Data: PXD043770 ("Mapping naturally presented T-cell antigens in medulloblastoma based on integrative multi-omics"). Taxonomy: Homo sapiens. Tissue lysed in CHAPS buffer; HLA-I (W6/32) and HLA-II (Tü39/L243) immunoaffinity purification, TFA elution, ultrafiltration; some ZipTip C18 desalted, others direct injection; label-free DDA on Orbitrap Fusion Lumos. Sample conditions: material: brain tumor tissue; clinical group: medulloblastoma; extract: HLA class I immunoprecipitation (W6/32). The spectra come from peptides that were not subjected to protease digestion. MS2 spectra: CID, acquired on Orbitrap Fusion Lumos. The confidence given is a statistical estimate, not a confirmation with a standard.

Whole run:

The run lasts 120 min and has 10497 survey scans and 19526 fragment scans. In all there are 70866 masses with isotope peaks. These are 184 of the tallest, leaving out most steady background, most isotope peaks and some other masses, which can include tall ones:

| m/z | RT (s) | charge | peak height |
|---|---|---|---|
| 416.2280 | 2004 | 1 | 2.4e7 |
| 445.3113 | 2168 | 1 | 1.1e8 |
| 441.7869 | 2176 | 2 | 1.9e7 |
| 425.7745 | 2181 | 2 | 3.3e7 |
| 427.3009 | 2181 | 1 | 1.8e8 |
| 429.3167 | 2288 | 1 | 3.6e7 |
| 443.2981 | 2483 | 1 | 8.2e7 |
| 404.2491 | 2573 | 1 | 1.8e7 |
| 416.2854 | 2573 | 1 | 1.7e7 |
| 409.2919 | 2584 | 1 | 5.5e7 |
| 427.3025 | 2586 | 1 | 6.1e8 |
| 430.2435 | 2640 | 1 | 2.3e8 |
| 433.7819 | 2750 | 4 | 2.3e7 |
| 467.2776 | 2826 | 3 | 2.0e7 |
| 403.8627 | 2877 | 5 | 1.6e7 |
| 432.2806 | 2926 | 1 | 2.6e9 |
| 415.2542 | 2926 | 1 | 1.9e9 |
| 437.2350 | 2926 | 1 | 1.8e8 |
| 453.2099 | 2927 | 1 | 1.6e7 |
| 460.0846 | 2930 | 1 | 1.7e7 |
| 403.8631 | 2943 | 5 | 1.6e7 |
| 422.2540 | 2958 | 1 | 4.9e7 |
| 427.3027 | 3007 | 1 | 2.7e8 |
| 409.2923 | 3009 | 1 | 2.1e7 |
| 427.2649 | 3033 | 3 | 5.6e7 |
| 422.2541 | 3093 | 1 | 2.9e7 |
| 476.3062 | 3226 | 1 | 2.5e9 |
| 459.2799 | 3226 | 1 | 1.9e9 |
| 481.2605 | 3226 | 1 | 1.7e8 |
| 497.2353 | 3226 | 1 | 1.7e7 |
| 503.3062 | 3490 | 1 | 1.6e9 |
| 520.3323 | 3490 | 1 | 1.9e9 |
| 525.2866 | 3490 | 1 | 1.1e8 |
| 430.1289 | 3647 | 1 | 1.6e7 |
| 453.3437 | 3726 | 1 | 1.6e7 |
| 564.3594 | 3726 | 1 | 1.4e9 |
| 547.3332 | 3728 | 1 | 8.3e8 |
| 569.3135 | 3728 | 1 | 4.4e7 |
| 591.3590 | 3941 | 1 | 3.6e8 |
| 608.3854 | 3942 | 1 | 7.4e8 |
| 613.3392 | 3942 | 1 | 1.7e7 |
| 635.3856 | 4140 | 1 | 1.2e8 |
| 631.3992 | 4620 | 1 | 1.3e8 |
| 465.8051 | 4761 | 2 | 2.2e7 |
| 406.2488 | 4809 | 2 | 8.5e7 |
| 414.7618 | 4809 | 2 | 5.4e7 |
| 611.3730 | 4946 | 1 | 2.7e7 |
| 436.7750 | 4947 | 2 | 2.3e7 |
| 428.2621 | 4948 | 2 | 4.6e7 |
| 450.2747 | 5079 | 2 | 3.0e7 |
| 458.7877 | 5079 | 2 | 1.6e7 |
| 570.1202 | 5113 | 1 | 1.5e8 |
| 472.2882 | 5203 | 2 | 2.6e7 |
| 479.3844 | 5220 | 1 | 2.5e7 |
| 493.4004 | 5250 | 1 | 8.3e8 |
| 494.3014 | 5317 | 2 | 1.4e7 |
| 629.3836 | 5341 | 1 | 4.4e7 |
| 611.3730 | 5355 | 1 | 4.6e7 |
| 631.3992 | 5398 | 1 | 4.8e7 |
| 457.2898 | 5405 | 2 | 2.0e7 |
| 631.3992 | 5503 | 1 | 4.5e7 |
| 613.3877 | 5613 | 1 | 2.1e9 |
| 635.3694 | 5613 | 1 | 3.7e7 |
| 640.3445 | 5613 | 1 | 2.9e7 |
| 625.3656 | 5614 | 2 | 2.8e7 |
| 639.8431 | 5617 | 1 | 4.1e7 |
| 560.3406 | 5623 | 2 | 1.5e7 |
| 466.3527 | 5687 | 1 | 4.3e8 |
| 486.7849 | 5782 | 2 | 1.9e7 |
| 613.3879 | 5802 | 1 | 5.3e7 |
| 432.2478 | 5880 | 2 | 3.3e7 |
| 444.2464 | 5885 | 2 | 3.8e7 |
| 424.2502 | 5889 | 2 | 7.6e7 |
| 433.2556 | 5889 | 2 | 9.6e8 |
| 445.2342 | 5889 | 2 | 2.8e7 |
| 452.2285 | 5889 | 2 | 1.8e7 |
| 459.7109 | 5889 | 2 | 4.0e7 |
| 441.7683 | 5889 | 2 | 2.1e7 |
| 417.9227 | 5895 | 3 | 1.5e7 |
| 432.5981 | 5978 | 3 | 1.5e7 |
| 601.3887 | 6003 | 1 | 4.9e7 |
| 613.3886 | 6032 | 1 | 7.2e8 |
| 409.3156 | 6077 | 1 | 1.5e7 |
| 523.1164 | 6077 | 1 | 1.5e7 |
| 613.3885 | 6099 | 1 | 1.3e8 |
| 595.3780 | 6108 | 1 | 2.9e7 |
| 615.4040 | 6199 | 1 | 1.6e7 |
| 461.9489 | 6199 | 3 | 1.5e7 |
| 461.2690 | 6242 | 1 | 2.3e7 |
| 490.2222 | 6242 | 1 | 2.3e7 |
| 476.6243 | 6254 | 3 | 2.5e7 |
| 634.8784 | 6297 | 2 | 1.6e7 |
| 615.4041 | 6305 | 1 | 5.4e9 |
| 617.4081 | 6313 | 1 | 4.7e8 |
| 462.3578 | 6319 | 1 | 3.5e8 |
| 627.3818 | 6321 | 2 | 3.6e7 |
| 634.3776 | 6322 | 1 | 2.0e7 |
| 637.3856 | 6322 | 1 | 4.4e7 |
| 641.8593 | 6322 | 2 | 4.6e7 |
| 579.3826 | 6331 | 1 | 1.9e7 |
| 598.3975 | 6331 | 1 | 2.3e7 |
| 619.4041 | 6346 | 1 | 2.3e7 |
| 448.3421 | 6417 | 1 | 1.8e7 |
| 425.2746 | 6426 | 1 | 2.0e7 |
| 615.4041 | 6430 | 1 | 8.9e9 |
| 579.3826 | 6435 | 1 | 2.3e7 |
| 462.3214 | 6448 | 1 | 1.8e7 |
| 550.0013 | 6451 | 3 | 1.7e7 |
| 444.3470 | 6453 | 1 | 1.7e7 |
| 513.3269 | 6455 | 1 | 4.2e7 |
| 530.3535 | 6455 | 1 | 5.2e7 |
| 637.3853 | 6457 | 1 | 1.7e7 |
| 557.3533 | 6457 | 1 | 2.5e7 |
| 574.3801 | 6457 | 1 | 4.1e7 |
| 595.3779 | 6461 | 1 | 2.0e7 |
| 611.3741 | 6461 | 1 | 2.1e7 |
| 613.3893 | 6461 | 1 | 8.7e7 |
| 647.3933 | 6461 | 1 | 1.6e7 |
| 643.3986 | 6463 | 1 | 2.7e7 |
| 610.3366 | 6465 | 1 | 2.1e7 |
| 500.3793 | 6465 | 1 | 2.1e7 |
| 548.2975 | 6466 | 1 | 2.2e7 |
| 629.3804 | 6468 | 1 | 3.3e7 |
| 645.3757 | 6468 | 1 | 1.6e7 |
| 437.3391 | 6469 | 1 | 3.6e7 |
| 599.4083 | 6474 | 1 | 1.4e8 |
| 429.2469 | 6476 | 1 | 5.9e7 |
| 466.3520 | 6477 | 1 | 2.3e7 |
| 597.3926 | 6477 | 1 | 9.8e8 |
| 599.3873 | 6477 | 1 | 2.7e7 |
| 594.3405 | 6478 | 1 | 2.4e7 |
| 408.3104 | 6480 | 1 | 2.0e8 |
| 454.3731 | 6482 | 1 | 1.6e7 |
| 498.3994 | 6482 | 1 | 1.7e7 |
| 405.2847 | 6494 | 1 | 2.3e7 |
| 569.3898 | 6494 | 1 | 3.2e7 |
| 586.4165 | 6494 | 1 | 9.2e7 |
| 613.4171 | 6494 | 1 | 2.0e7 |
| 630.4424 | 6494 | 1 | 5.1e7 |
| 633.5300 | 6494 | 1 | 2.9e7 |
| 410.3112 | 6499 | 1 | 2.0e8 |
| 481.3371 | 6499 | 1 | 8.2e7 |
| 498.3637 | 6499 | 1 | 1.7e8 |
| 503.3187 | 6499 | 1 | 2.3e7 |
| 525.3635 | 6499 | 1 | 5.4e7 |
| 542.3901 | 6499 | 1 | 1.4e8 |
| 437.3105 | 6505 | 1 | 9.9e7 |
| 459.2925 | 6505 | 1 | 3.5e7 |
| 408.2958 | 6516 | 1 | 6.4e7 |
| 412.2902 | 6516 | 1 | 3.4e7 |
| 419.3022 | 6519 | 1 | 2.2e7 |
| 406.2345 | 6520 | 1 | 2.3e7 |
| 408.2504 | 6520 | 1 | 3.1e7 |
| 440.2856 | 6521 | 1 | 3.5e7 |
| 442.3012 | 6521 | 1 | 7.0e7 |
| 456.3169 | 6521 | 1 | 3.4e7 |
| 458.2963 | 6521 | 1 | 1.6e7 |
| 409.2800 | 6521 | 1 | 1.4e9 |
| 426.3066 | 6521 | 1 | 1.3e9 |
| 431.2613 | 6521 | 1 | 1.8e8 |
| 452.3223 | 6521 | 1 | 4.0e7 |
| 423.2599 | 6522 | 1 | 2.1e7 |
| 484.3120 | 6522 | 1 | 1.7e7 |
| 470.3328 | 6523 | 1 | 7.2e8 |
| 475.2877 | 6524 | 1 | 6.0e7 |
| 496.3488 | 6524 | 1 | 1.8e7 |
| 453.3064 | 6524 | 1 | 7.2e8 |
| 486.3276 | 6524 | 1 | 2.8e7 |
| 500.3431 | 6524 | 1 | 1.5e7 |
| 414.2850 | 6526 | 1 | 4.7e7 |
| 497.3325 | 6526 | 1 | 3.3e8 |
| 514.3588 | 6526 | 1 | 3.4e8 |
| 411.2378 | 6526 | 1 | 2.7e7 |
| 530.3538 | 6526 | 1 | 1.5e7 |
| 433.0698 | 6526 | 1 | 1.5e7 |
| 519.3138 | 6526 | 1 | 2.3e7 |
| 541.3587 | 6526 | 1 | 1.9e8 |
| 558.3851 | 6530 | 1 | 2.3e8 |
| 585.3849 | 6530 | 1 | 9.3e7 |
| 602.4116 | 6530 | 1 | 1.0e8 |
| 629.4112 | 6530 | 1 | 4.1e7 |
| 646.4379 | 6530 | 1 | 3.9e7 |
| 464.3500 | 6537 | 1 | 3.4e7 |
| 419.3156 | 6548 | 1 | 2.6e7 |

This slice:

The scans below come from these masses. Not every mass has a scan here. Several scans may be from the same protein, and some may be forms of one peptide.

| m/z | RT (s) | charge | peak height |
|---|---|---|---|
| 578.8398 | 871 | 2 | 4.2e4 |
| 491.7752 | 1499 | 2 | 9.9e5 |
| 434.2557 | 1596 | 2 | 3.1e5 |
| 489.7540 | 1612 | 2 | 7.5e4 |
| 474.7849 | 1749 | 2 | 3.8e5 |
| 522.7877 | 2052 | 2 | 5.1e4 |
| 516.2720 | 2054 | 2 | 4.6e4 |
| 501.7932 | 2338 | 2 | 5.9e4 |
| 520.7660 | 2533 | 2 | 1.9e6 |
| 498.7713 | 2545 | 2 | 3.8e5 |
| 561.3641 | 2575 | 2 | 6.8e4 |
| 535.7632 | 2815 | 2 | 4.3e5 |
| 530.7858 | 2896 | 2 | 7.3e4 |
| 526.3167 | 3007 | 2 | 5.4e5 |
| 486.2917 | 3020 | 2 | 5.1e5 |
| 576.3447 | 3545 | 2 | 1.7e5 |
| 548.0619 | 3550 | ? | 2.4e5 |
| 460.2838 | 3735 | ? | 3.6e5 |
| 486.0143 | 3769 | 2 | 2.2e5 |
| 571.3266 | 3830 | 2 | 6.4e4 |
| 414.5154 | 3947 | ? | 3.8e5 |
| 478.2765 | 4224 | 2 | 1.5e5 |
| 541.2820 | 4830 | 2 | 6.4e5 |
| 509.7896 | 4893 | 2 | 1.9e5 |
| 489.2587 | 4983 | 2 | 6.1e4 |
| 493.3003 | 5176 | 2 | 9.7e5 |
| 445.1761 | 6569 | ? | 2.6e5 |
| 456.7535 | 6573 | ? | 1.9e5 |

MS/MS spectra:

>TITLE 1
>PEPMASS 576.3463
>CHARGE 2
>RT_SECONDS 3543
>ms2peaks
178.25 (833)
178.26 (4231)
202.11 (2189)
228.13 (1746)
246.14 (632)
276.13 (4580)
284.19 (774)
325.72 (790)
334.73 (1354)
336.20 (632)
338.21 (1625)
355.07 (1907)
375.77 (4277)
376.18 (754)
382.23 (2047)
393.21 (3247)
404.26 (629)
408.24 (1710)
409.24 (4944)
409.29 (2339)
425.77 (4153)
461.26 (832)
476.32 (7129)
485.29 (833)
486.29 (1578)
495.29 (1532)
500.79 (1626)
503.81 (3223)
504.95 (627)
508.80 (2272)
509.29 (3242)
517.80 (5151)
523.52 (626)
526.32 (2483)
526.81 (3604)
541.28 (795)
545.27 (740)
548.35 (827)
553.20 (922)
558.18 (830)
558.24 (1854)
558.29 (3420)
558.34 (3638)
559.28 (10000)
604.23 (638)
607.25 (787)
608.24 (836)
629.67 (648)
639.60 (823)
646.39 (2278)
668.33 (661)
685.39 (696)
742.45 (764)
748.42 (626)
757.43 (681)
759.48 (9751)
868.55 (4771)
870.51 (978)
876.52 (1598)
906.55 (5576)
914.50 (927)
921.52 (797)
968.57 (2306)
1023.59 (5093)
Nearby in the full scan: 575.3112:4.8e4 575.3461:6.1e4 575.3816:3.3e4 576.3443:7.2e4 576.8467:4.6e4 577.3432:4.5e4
Annotation: 246.14: y2 +QV, 393.21: y3 +F, 748.42: y6 +ELI, 876.52: y7 +K, 1023.59: y8 +F, 404.26: b3 +KFK, 646.39: b5 +EL, 759.48: b6 +I, 906.55: b7 +F, 517.80: b8++ +Q, 228.13: y2-H2O, 376.18: y3-NH3, 742.45: b6-NH3, 508.80: b8-H2O++, 509.29: b8-NH3++
ID: KFKELIFQV, secure
From: GTP-binding protein Rit2 (RIT2, Q99578)

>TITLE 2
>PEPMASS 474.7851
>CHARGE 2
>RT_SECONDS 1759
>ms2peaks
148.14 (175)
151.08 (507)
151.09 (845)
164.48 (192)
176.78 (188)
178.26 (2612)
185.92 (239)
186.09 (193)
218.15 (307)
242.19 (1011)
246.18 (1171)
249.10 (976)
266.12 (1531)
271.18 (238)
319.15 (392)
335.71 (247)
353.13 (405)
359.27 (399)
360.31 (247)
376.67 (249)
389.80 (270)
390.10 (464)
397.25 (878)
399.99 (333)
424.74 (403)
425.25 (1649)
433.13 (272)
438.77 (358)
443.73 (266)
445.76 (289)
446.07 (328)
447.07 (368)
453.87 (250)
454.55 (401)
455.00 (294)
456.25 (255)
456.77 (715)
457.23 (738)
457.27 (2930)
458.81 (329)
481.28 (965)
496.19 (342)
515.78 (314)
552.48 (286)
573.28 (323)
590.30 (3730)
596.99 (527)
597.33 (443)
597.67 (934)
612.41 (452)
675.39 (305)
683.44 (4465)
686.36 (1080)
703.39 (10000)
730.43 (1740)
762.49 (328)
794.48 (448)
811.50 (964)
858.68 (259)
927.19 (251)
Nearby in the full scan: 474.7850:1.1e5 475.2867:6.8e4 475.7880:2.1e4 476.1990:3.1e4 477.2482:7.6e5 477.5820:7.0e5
Annotation: 246.18: y2 +KV, 359.27: y3 +I, 612.41: y6 +GPV, 683.44: y7 +A, 811.50: y8 +Q, 266.12: b2 +HQ, 590.30: b6, 703.39: b7 +I, 794.48: y8-NH3, 249.10: b2-NH3, 319.15: b3-H2O, 686.36: b7-NH3, 675.39: a7, 242.19: internal IK
ID: HQAGPVIKV, secure
From: RNA-binding protein 7 (RBM7, Q9Y580)

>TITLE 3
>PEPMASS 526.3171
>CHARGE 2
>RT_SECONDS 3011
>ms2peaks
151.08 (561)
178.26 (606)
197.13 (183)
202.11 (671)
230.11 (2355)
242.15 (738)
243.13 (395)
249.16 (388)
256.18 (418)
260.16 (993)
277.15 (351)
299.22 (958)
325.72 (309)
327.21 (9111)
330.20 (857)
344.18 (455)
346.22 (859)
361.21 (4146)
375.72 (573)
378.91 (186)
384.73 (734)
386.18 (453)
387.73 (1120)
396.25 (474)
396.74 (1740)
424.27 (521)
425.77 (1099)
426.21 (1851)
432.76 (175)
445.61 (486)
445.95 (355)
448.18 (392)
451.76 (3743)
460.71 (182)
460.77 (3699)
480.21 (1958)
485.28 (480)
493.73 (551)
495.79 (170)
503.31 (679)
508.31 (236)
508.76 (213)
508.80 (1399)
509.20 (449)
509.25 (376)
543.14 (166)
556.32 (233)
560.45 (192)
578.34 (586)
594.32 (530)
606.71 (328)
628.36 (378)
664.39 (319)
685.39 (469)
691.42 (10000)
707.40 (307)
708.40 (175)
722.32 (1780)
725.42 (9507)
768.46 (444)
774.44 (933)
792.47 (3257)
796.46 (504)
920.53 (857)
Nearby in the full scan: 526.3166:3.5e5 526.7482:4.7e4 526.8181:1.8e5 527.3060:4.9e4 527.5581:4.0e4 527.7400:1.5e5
Annotation: 260.16: y2 +QI, 361.21: y3 +T, 628.36: y6 +PGL, 725.42: y7 +P, 796.46: y8 +A, 256.18: b2 +RV, 327.21: b3 +A, 424.27: b4 +P, 578.34: b6 +PG, 691.42: b7 +L, 346.22: b7++, 792.47: b8 +T, 396.74: b8++, 920.53: b9 +Q, 460.77: b9++, 242.15: y2-H2O, 243.13: y2-NH3, 344.18: y3-NH3, 707.40: y7-H2O, 708.40: y7-NH3, 387.73: b8-H2O++, 451.76: b9-H2O++, 299.22: a3, 230.11: internal TQ, 594.32: internal PPGLTQ
ID: RVAPPGLTQI, secure
From: Sodium/potassium-transporting ATPase subunit beta-1 (ATP1B1, P05026)

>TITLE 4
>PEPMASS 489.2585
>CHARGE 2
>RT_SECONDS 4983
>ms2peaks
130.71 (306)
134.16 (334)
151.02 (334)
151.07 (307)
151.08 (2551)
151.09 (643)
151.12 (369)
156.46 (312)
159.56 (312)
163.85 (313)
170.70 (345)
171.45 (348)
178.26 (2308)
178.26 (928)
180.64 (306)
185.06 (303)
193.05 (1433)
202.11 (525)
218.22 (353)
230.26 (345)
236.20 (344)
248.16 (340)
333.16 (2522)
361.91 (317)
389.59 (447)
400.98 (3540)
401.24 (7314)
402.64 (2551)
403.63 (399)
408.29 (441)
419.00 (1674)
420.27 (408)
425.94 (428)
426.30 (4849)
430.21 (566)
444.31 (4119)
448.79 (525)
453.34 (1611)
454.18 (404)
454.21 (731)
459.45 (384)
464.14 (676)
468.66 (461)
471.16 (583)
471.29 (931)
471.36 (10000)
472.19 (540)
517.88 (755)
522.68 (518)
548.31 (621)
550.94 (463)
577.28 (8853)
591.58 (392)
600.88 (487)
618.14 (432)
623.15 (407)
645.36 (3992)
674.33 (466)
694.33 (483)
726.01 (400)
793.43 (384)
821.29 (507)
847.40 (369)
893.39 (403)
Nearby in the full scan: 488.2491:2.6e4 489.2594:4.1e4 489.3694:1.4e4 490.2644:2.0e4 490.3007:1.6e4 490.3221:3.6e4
Annotation: 401.24: y4, 548.31: y5 +F, 645.36: y6 +P, 333.16: b3 +GQF, 430.21: b4 +P, 577.28: b5 +F, 674.33: b6 +P
ID: GQFPFPTAL, probable
From: Protein MTSS 2 (MTSS2, Q765P7)

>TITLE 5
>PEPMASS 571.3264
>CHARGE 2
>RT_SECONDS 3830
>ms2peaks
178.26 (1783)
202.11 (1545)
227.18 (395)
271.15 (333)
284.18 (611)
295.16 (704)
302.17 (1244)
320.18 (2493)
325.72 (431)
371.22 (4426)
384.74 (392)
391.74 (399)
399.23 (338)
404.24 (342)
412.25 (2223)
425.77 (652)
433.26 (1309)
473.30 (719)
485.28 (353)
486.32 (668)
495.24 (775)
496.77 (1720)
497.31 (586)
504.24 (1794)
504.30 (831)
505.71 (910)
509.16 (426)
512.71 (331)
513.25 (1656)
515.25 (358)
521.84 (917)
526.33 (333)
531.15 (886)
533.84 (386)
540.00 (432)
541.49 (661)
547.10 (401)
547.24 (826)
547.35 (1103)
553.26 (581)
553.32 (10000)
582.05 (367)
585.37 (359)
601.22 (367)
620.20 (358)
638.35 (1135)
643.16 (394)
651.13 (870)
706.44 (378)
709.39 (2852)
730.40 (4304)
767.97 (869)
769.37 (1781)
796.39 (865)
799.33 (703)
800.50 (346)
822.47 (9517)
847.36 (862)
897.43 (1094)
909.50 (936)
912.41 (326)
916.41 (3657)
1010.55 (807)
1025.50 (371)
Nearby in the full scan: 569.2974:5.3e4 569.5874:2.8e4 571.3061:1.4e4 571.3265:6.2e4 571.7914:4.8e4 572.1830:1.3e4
Annotation: 320.18: y3 +STI, 433.26: y4 +I, 504.30: y5 +A, 730.40: y7 +PE, 412.25: b4, 638.35: b6 +PE, 709.39: b7 +A, 822.47: b8 +I, 909.50: b9 +S, 1010.55: b10 +T, 302.17: y3-H2O
ID: VLAQPEAISTI, secure
From: Disheveled-associated activator of morphogenesis 2 (DAAM2, Q86T65)

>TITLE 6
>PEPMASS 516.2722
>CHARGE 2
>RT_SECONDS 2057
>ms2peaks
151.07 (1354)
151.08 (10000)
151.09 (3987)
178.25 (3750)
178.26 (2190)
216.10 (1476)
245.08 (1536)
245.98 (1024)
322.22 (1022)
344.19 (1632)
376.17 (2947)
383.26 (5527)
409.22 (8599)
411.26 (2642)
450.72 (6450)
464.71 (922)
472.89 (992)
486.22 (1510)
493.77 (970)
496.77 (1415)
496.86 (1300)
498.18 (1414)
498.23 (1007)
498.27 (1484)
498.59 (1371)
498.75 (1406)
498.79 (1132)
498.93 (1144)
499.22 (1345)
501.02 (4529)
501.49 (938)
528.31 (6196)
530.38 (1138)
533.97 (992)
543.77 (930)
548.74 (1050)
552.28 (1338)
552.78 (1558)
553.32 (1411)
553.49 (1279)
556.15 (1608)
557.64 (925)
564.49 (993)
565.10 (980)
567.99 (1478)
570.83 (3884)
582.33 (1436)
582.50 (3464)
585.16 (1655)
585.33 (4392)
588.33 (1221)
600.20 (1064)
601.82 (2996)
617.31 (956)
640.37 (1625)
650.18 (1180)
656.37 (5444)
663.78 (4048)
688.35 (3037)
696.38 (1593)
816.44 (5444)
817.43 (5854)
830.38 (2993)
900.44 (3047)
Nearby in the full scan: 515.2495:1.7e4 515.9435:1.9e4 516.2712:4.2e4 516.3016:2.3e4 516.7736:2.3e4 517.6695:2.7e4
Annotation: 376.17: y3 +DEI, 617.31: y5 +IQ, 688.35: y6 +A, 816.44: y7 +K, 216.10: b2 +SQ, 344.19: b3 +K, 528.31: b5 +AI, 656.37: b6 +Q, 900.44: b8 +DE, 450.72: b8++, 486.22: y4-H2O
ID: SQKAIQDEI, secure
From: Mitotic spindle assembly checkpoint protein MAD2A (MAD2L1, Q13257)

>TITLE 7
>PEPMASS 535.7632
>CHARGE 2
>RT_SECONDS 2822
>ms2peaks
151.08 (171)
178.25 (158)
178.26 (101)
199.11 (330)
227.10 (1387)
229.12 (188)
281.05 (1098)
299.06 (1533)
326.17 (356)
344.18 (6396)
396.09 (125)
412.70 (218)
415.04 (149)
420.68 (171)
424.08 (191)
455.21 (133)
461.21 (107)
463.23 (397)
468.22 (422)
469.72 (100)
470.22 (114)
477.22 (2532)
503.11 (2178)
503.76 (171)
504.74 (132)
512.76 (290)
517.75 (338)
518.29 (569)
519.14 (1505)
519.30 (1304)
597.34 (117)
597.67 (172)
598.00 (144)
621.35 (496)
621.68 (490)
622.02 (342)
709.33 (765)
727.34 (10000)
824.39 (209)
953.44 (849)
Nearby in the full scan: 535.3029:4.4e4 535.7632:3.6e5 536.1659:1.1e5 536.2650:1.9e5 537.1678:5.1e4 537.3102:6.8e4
Annotation: 344.18: y3 +PEV, 727.34: b6, 824.39: b7 +P, 412.70: b7++, 953.44: b8 +E, 477.22: b8++, 229.12: y2-H2O, 326.17: y3-H2O, 470.22: y8-H2O++, 709.33: b6-H2O, 468.22: b8-H2O++, 503.76: precursor-CH4SO++, 199.11: internal PE-CO, 227.10: internal PE
ID: LM[Oxidation]DHTIPEV, probable
From: Syntenin-1 (SDCBP, O00560)

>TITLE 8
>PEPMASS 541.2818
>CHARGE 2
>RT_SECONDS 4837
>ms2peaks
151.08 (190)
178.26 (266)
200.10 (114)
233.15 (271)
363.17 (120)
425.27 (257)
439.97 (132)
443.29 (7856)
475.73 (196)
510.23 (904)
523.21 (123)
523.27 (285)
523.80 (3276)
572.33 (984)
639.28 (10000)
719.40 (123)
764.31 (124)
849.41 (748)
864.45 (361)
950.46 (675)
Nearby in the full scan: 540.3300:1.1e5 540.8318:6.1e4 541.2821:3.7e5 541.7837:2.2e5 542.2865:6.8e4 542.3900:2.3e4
Annotation: 233.15: y2 +TL, 443.29: y4 +PL, 572.33: y5 +E, 719.40: y6 +F, 200.10: b2 +AQ, 363.17: b3 +Y, 510.23: b4 +F, 639.28: b5 +E, 849.41: b7 +PL, 950.46: b8 +T, 425.27: y4-H2O, 864.45: y7-H2O
ID: AQYFEPLTL, secure
From: Talin-1 (TLN1, Q9Y490)

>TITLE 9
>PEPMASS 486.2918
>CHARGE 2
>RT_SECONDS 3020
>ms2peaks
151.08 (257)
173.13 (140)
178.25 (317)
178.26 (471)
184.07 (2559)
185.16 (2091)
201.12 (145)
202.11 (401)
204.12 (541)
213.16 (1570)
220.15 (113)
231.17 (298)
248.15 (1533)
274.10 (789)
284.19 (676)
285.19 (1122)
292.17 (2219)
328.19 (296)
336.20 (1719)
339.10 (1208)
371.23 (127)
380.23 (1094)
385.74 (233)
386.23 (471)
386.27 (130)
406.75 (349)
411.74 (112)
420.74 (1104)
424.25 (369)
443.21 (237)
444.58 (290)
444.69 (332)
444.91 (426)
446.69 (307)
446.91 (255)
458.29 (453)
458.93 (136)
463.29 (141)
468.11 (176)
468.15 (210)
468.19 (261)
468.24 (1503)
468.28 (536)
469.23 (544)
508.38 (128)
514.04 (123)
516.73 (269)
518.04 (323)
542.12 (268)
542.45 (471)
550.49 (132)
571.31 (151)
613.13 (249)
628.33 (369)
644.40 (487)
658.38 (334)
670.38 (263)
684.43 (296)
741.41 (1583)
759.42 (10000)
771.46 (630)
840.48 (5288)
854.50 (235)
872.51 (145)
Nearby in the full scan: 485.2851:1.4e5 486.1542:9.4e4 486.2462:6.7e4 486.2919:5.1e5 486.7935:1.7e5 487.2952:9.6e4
Annotation: 231.17: y2 +VL, 644.40: y6, 759.42: y7 +D, 872.51: y8 +I, 213.16: b2 +VI, 328.19: b3 +D, 443.21: b4 +D, 571.31: b5 +K, 670.38: b6 +V, 741.41: b7 +A, 840.48: b8 +V, 420.74: b8++, 854.50: y8-H2O, 411.74: b8-H2O++, 185.16: a2
ID: VIDDKVAVL, secure
From: SH3 and multiple ankyrin repeat domains protein 3 (SHANK3, Q9BYB0)

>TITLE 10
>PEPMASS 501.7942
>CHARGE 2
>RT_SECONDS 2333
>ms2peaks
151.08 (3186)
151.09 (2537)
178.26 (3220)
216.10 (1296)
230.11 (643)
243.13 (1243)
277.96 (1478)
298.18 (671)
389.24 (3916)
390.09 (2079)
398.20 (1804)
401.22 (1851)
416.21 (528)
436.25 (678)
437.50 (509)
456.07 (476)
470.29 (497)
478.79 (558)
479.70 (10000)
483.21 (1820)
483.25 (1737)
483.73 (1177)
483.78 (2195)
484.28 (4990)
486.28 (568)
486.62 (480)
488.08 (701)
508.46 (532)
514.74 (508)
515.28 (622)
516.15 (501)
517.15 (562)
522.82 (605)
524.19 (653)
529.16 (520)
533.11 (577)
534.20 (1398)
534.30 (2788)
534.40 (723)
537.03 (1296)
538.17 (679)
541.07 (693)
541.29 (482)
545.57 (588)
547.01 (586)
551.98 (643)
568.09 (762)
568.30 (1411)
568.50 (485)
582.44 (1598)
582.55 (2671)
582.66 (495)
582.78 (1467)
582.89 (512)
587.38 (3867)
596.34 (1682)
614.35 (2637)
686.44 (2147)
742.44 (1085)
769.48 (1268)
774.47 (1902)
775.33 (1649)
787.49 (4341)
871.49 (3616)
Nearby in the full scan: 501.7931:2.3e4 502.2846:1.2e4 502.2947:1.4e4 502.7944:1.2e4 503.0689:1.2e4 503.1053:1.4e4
Annotation: 389.24: y3 +KEI, 587.38: y5 +VV, 686.44: y6 +V, 787.49: y7 +T, 216.10: b2 +SQ, 416.21: b4 +TV, 515.28: b5 +V, 614.35: b6 +V, 742.44: b7 +K, 871.49: b8 +E, 436.25: b8++, 243.13: y2-H2O, 769.48: y7-H2O, 398.20: b4-H2O, 596.34: b6-H2O
ID: SQTVVVKEI, secure
From: Podocalyxin (PODXL, O00592)

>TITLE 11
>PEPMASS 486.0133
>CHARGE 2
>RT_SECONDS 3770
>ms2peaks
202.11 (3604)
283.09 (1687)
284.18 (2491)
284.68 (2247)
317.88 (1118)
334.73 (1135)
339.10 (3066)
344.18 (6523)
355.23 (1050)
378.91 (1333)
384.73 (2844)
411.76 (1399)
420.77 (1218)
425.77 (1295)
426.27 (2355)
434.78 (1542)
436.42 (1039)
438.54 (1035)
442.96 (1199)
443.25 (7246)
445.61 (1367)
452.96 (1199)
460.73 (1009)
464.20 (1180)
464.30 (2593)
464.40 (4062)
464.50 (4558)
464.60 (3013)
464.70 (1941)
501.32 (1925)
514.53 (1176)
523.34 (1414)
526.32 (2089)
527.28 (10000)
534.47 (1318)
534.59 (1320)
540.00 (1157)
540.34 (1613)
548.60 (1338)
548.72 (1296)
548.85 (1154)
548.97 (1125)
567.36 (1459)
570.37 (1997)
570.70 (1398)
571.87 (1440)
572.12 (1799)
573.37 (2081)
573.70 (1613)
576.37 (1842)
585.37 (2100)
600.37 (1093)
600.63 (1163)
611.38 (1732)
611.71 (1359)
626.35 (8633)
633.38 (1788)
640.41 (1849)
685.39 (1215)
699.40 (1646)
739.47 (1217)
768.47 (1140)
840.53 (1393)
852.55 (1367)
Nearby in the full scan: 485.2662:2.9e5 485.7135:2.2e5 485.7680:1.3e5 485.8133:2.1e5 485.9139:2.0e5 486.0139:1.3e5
Annotation: none
ID: unidentified

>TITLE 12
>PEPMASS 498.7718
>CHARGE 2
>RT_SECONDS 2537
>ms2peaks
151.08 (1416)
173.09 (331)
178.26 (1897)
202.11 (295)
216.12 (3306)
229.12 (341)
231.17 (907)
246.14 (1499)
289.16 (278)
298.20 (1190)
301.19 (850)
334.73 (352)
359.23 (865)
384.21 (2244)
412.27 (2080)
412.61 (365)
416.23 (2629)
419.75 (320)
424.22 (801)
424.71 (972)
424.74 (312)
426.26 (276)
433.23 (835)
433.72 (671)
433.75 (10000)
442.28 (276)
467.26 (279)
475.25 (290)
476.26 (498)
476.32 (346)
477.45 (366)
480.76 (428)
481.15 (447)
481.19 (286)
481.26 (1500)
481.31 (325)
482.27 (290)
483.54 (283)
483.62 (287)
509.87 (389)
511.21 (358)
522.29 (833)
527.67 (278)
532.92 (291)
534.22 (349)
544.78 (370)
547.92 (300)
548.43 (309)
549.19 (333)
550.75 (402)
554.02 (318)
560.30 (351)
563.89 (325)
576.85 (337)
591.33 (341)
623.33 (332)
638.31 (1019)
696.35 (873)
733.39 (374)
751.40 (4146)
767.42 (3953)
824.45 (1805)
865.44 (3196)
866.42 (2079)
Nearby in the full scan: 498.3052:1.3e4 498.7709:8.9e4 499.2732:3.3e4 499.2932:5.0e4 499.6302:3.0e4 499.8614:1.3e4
Annotation: 246.14: y2 +NI, 359.23: y3 +L, 522.29: y4 +Y, 696.35: y6 +SS, 824.45: y7 +K, 173.09: b2 +AT, 301.19: b3 +K, 475.25: b5 +SS, 638.31: b6 +Y, 751.40: b7 +L, 865.44: b8 +N, 433.23: b8++, 229.12: y2-NH3, 733.39: b7-H2O, 424.22: b8-H2O++, 424.71: b8-NH3++
ID: ATKSSYLNI, secure
From: ATP-dependent 6-phosphofructokinase, muscle type (PFKM, P08237)

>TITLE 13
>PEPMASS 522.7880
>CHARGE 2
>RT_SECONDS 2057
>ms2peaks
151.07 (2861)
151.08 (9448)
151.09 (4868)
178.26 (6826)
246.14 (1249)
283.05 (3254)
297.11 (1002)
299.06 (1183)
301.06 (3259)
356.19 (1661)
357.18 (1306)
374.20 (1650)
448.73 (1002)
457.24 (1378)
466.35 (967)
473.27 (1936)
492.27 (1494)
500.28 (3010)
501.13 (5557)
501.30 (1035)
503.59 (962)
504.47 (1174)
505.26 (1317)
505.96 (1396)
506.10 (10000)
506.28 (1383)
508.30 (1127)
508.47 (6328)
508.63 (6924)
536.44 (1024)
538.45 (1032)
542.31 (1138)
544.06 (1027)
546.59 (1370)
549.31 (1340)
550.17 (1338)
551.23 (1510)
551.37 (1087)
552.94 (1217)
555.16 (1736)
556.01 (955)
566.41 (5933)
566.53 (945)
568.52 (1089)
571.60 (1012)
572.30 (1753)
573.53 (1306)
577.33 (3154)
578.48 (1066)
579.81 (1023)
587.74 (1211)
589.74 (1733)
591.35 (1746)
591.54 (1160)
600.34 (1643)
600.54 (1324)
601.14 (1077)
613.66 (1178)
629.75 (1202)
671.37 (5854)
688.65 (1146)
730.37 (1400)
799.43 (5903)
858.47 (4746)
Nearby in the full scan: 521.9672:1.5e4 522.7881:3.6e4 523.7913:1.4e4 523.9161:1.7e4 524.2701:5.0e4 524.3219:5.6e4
Annotation: 246.14: y2 +NL, 374.20: y3 +Q, 473.27: y4 +V, 730.37: y6 +QE, 858.47: y7 +K, 572.30: b5, 671.37: b6 +V, 799.43: b7 +Q, 457.24: b8++ +N, 356.19: y3-H2O, 357.18: y3-NH3, 448.73: b8-NH3++
ID: SVKQEVQNL, probable
From: Dihydropyrimidinase-related protein 3 (DPYSL3, Q14195)

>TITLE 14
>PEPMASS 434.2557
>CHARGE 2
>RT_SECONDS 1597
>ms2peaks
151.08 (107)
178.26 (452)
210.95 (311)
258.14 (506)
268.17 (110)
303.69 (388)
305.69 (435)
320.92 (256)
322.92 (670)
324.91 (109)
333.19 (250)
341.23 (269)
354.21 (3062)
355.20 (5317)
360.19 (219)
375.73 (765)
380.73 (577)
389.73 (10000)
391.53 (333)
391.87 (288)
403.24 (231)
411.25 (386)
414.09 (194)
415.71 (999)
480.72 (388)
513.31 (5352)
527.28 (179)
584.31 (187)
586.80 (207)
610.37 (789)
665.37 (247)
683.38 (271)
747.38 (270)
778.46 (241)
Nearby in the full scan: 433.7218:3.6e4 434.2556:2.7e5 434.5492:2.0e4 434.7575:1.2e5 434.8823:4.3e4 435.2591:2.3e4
Annotation: 258.14: y3 +PAA, 355.20: y4 +P, 527.28: y6 +TA, 683.38: y7 +R, 341.23: b3 +ALR, 513.31: b5 +TA, 610.37: b6 +P, 305.69: b6++, 354.21: b7++ +P, 778.46: b8 +A, 389.73: b8++, 665.37: y7-H2O, 333.19: y7-H2O++, 380.73: b8-H2O++
ID: ALRTAPPAA, secure
From: Transcription factor SOX-18 (SOX18, P35713)

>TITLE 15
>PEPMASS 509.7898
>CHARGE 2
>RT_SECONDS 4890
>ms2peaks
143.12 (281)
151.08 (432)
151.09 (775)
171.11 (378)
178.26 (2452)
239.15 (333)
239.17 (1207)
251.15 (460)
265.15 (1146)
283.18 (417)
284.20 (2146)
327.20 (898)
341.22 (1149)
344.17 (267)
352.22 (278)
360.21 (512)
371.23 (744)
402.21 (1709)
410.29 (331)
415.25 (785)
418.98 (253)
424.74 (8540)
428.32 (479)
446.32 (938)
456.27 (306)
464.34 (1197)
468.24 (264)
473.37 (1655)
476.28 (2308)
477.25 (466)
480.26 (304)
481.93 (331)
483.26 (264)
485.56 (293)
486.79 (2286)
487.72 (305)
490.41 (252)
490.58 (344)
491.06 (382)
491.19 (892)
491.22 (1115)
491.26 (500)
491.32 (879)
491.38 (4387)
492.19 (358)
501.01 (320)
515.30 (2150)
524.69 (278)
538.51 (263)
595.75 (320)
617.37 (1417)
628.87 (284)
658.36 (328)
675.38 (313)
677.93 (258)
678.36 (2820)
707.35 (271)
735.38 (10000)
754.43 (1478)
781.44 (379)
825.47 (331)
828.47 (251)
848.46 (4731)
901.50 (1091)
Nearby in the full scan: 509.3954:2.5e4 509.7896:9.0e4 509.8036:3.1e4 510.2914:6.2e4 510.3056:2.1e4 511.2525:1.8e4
Annotation: 265.15: y2 +FV, 402.21: y3 +H, 515.30: y4 +L, 678.36: y5 +Y, 735.38: y6 +G, 848.46: y7 +L, 424.74: y7++, 171.11: b2 +GL, 284.20: b3 +L, 341.22: b4 +G, 617.37: b6 +YL, 754.43: b7 +H, 901.50: b8 +F, 143.12: a2, 251.15: internal LH
ID: GLLGYLHFV, secure
From: Phosphatidylinositol N-acetylglucosaminyltransferase subunit H (PIGH, Q14442)

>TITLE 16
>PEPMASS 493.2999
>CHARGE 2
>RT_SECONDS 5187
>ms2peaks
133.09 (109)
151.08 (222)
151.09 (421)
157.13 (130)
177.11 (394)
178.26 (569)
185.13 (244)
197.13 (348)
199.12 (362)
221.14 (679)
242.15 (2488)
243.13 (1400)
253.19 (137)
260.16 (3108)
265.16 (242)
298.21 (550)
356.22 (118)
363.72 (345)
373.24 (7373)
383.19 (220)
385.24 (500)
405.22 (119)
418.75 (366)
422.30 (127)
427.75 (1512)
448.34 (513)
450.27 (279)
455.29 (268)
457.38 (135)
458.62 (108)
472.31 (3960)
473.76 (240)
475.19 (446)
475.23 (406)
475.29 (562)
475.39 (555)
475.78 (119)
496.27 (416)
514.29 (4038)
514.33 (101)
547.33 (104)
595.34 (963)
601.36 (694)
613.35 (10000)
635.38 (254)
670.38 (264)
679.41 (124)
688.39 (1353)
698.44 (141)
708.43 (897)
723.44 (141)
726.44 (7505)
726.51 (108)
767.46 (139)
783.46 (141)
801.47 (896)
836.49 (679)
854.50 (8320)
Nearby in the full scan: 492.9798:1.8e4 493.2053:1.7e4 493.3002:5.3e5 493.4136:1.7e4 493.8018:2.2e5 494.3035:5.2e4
Annotation: 260.16: y2 +QL, 373.24: y3 +I, 472.31: y4 +V, 601.36: y5 +E, 688.39: y6 +S, 801.47: y7 +L, 185.13: b2 +AL, 298.21: b3 +L, 385.24: b4 +S, 514.29: b5 +E, 613.35: b6 +V, 726.44: b7 +I, 854.50: b8 +Q, 242.15: y2-H2O, 243.13: y2-NH3, 356.22: y3-NH3, 455.29: y4-NH3, 670.38: y6-H2O, 783.46: y7-H2O, 496.27: b5-H2O, 595.34: b6-H2O, 708.43: b7-H2O, 836.49: b8-H2O, 157.13: a2, 698.44: a7
ID: ALLSEVIQL, secure
From: Neuronal membrane glycoprotein M6-b (GPM6B, Q13491)

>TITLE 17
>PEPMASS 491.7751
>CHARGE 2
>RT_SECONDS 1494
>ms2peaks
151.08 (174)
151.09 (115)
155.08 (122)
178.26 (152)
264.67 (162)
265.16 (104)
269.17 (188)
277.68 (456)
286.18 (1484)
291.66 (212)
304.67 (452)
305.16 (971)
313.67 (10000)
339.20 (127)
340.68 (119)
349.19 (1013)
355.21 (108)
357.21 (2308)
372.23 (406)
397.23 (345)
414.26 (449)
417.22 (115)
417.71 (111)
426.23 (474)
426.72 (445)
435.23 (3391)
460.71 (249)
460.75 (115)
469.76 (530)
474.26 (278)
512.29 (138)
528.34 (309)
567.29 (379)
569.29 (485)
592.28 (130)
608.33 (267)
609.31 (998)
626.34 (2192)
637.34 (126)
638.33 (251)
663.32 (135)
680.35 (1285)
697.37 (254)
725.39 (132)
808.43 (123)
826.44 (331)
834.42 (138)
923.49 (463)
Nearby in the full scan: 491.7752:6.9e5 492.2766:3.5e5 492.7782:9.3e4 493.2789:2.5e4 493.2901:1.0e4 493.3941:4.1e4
Annotation: 286.18: y3 +PGL, 357.21: y4 +A, 569.29: y6 +PD, 725.39: y7 +R, 826.44: y8 +T, 414.26: b3 +RTR, 626.34: b5 +PD, 313.67: b5++, 697.37: b6 +A, 349.19: b6++, 426.23: b8++ +PG, 339.20: y4-H2O, 808.43: y8-H2O, 397.23: b3-NH3, 608.33: b5-H2O, 609.31: b5-NH3, 304.67: b5-H2O++, 305.16: b5-NH3++, 680.35: b6-NH3, 340.68: b6-NH3++, 834.42: b8-NH3, 417.22: b8-H2O++, 417.71: b8-NH3++, 155.08: internal PG, 355.21: internal TRP
ID: RTRPDAPGL, secure
From: Transcription factor SOX-18 (SOX18, P35713)

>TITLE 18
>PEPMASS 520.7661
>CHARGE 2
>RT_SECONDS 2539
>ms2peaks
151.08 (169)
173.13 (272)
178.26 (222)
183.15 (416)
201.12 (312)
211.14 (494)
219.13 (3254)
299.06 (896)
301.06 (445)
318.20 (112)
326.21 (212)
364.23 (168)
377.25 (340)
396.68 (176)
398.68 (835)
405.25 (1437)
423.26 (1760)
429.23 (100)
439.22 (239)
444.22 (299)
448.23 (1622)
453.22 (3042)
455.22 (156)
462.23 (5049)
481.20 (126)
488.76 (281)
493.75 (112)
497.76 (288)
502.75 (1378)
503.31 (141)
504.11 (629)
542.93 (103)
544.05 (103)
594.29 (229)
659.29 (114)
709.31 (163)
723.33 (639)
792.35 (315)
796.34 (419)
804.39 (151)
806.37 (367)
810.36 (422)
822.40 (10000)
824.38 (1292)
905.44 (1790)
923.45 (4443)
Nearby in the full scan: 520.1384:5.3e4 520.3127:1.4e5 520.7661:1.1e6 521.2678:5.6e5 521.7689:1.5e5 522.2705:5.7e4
Annotation: 219.13: y2 +TV, 318.20: y3 +V, 364.23: b3 +ILH, 594.29: b5 +DD, 723.33: b6 +E, 822.40: b7 +V, 923.45: b8 +T, 462.23: b8++, 201.12: y2-H2O, 429.23: y4-H2O, 659.29: y6-H2O, 796.34: y7-H2O, 398.68: y7-H2O++, 455.22: y8-H2O++, 804.39: b7-H2O, 905.44: b8-H2O, 453.22: b8-H2O++, 481.20: internal LHDD
ID: ILHDDEVTV, secure
From: Large ribosomal subunit protein P1 (RPLP1, P05386)

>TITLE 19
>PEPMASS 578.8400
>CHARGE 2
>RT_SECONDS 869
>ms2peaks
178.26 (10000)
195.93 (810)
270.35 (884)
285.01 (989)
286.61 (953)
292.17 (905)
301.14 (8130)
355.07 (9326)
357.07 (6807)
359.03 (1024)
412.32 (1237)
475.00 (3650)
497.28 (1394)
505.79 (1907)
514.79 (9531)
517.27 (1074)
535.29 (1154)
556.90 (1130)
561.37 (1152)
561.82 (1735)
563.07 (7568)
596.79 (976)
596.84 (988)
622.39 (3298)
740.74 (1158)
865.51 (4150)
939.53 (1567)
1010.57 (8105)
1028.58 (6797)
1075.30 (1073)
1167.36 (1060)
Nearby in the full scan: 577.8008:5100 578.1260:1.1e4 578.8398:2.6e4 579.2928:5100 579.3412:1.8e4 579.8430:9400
Annotation: 622.39: y5, 865.51: y7 +KD, 1028.58: y8 +Y, 514.79: y8++, 292.17: b2 +KY, 535.29: b4 +KD, 939.53: b7 +KYL, 1010.57: b8 +A, 505.79: b8++, 517.27: b4-H2O, 497.28: b8-NH3++
ID: KYKDKYLAK, secure
From: 55 kDa erythrocyte membrane protein (MPP1, Q00013)

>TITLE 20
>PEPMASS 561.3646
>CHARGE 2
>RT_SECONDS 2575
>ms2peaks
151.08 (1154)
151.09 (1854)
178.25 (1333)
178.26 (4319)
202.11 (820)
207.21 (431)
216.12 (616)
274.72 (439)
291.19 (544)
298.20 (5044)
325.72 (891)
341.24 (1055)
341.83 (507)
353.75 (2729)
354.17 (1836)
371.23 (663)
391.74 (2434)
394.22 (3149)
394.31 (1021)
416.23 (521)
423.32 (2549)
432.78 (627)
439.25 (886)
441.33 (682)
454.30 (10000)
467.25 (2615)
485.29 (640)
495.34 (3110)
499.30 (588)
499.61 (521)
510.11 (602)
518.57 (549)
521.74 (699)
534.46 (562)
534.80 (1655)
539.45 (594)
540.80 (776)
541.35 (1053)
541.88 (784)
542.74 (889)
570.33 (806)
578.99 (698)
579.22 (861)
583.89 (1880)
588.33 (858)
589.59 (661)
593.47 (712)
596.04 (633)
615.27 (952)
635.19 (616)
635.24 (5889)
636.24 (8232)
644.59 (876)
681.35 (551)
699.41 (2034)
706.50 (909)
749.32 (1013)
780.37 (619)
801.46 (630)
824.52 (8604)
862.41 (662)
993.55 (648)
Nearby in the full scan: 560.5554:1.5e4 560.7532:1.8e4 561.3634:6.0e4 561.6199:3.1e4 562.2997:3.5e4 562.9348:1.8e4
Annotation: none
ID: unknown

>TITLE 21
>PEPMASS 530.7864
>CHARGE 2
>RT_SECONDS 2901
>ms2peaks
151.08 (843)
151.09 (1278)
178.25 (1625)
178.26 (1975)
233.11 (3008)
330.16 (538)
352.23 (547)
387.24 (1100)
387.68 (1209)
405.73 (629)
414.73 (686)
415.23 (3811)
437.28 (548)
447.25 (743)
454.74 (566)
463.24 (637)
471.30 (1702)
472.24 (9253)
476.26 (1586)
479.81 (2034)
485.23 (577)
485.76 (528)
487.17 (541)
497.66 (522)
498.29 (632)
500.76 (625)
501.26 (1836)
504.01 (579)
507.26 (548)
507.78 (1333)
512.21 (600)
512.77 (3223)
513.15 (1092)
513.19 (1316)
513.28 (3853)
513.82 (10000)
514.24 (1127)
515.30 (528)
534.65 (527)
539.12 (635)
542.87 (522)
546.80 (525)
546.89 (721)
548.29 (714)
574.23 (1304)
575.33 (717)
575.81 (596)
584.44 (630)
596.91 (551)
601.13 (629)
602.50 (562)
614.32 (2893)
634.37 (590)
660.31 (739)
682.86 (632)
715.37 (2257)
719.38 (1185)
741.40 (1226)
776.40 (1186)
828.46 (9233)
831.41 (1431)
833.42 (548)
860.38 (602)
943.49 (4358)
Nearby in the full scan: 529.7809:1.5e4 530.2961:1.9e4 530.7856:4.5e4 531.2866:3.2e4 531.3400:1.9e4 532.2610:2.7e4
Annotation: 233.11: y2 +DV, 447.25: y4 +TL, 548.29: y5 +T, 776.40: y7 +DL, 513.28: b4, 614.32: b5 +T, 715.37: b6 +T, 828.46: b7 +L, 414.73: b7++, 943.49: b8 +D, 472.24: b8++, 405.73: b7-H2O++, 463.24: b8-H2O++, 330.16: internal DLT
ID: RQDLTTLDV, secure
From: Eukaryotic translation initiation factor 2 subunit 3B (EIF2S3B, Q2VIR3) (or a close relative)

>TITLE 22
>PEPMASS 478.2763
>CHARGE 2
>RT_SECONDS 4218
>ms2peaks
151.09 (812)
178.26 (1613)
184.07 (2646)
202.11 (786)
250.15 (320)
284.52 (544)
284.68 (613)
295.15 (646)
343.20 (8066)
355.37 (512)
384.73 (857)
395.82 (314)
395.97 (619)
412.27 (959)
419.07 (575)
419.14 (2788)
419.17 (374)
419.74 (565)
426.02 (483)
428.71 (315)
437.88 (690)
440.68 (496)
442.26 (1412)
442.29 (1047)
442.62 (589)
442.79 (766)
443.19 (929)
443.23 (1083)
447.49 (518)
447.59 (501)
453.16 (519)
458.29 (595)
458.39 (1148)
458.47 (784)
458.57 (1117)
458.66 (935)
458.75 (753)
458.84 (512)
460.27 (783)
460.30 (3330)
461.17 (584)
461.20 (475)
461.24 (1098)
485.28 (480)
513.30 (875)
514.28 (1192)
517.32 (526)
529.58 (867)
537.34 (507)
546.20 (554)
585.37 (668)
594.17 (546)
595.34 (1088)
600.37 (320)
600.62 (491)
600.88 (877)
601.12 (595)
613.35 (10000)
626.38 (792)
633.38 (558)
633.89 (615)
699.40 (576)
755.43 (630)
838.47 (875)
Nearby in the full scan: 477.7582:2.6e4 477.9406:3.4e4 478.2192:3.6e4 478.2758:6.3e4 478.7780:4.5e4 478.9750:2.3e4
Annotation: 343.20: y3 +PQV, 442.26: y4 +V, 513.30: y5 +A, 755.43: y7 +LE, 514.28: b5, 613.35: b6 +V, 838.47: b8 +PQ, 595.34: b6-H2O
ID: SILEAVPQV, secure
From: GMP reductase 1 (GMPR, P36959)

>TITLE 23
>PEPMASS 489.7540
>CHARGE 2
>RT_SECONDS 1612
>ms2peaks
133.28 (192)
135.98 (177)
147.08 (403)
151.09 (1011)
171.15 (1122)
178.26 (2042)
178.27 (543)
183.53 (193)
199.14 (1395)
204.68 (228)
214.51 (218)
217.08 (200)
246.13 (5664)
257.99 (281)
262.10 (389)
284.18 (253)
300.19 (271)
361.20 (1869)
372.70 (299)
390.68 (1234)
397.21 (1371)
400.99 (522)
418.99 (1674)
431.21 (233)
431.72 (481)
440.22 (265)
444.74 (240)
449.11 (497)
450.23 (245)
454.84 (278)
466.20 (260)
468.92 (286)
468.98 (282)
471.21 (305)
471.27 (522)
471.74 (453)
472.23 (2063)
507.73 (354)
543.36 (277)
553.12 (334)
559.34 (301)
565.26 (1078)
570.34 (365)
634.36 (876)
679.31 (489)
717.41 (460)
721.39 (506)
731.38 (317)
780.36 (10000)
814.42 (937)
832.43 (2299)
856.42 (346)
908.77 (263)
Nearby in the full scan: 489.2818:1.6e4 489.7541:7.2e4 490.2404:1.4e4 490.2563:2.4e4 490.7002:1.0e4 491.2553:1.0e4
Annotation: 147.08: y1 +Q, 262.10: y2 +D, 679.31: y5 +NRF, 780.36: y6 +T, 390.68: y6++, 440.22: y7++ +V, 199.14: b2 +VV, 300.19: b3 +T, 570.34: b5 +NR, 717.41: b6 +F, 832.43: b7 +D, 431.21: y7-H2O++, 397.21: b4-NH3, 814.42: b7-H2O, 171.15: a2, 471.27: internal VTNR
ID: VVTNRFDQ, secure
From: SERPINE1 mRNA-binding protein 1 (SERBP1, Q8NC51)

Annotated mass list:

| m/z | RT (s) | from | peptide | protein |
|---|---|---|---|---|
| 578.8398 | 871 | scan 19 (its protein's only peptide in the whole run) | KYKDKYLAK | MPP1 (rests on one peptide) |
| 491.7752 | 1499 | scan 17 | RTRPDAPGL | SOX18 |
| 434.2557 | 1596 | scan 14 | ALRTAPPAA | SOX18 |
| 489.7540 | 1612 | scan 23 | VVTNRFDQ | SERBP1 |
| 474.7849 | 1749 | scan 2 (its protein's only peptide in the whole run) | HQAGPVIKV | RBM7 (rests on one peptide) |
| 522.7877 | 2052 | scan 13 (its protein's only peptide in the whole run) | SVKQEVQNL | DPYSL3 (rests on one peptide) |
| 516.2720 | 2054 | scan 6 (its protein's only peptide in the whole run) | SQKAIQDEI | MAD2L1 (rests on one peptide) |
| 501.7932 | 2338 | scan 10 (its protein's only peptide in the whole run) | SQTVVVKEI | PODXL (rests on one peptide) |
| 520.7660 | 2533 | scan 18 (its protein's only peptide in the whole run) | ILHDDEVTV | RPLP1 (rests on one peptide) |
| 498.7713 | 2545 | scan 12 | ATKSSYLNI | PFKM |
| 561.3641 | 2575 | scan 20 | unlabelled | - |
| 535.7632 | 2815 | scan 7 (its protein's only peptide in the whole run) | LM[Oxidation]DHTIPEV | SDCBP (rests on one peptide) |
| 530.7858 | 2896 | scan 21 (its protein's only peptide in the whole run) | RQDLTTLDV | EIF2S3B (or a close relative) (rests on one peptide) |
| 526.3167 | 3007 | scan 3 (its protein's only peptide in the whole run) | RVAPPGLTQI | ATP1B1 (rests on one peptide) |
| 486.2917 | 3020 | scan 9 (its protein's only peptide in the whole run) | VIDDKVAVL | SHANK3 (rests on one peptide) |
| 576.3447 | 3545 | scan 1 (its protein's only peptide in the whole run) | KFKELIFQV | RIT2 (rests on one peptide) |
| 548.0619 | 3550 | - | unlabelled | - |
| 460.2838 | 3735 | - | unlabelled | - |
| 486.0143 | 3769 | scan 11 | unlabelled | - |
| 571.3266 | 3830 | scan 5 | VLAQPEAISTI | DAAM2 |
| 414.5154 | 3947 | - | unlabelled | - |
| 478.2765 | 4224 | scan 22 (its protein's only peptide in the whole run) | SILEAVPQV | GMPR (rests on one peptide) |
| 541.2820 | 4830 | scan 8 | AQYFEPLTL | TLN1 |
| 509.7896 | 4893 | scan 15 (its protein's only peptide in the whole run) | GLLGYLHFV | PIGH (rests on one peptide) |
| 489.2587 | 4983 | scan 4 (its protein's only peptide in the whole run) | GQFPFPTAL | MTSS2 (rests on one peptide) |
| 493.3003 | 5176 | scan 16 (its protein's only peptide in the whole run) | ALLSEVIQL | GPM6B (rests on one peptide) |
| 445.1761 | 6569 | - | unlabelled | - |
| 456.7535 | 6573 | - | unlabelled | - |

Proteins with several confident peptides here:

- Scans 14 and 17: 2 peptides of Transcription factor SOX-18 (SOX18, P35713). These scans cover residues 269-277 and 335-343 of its 384 residues.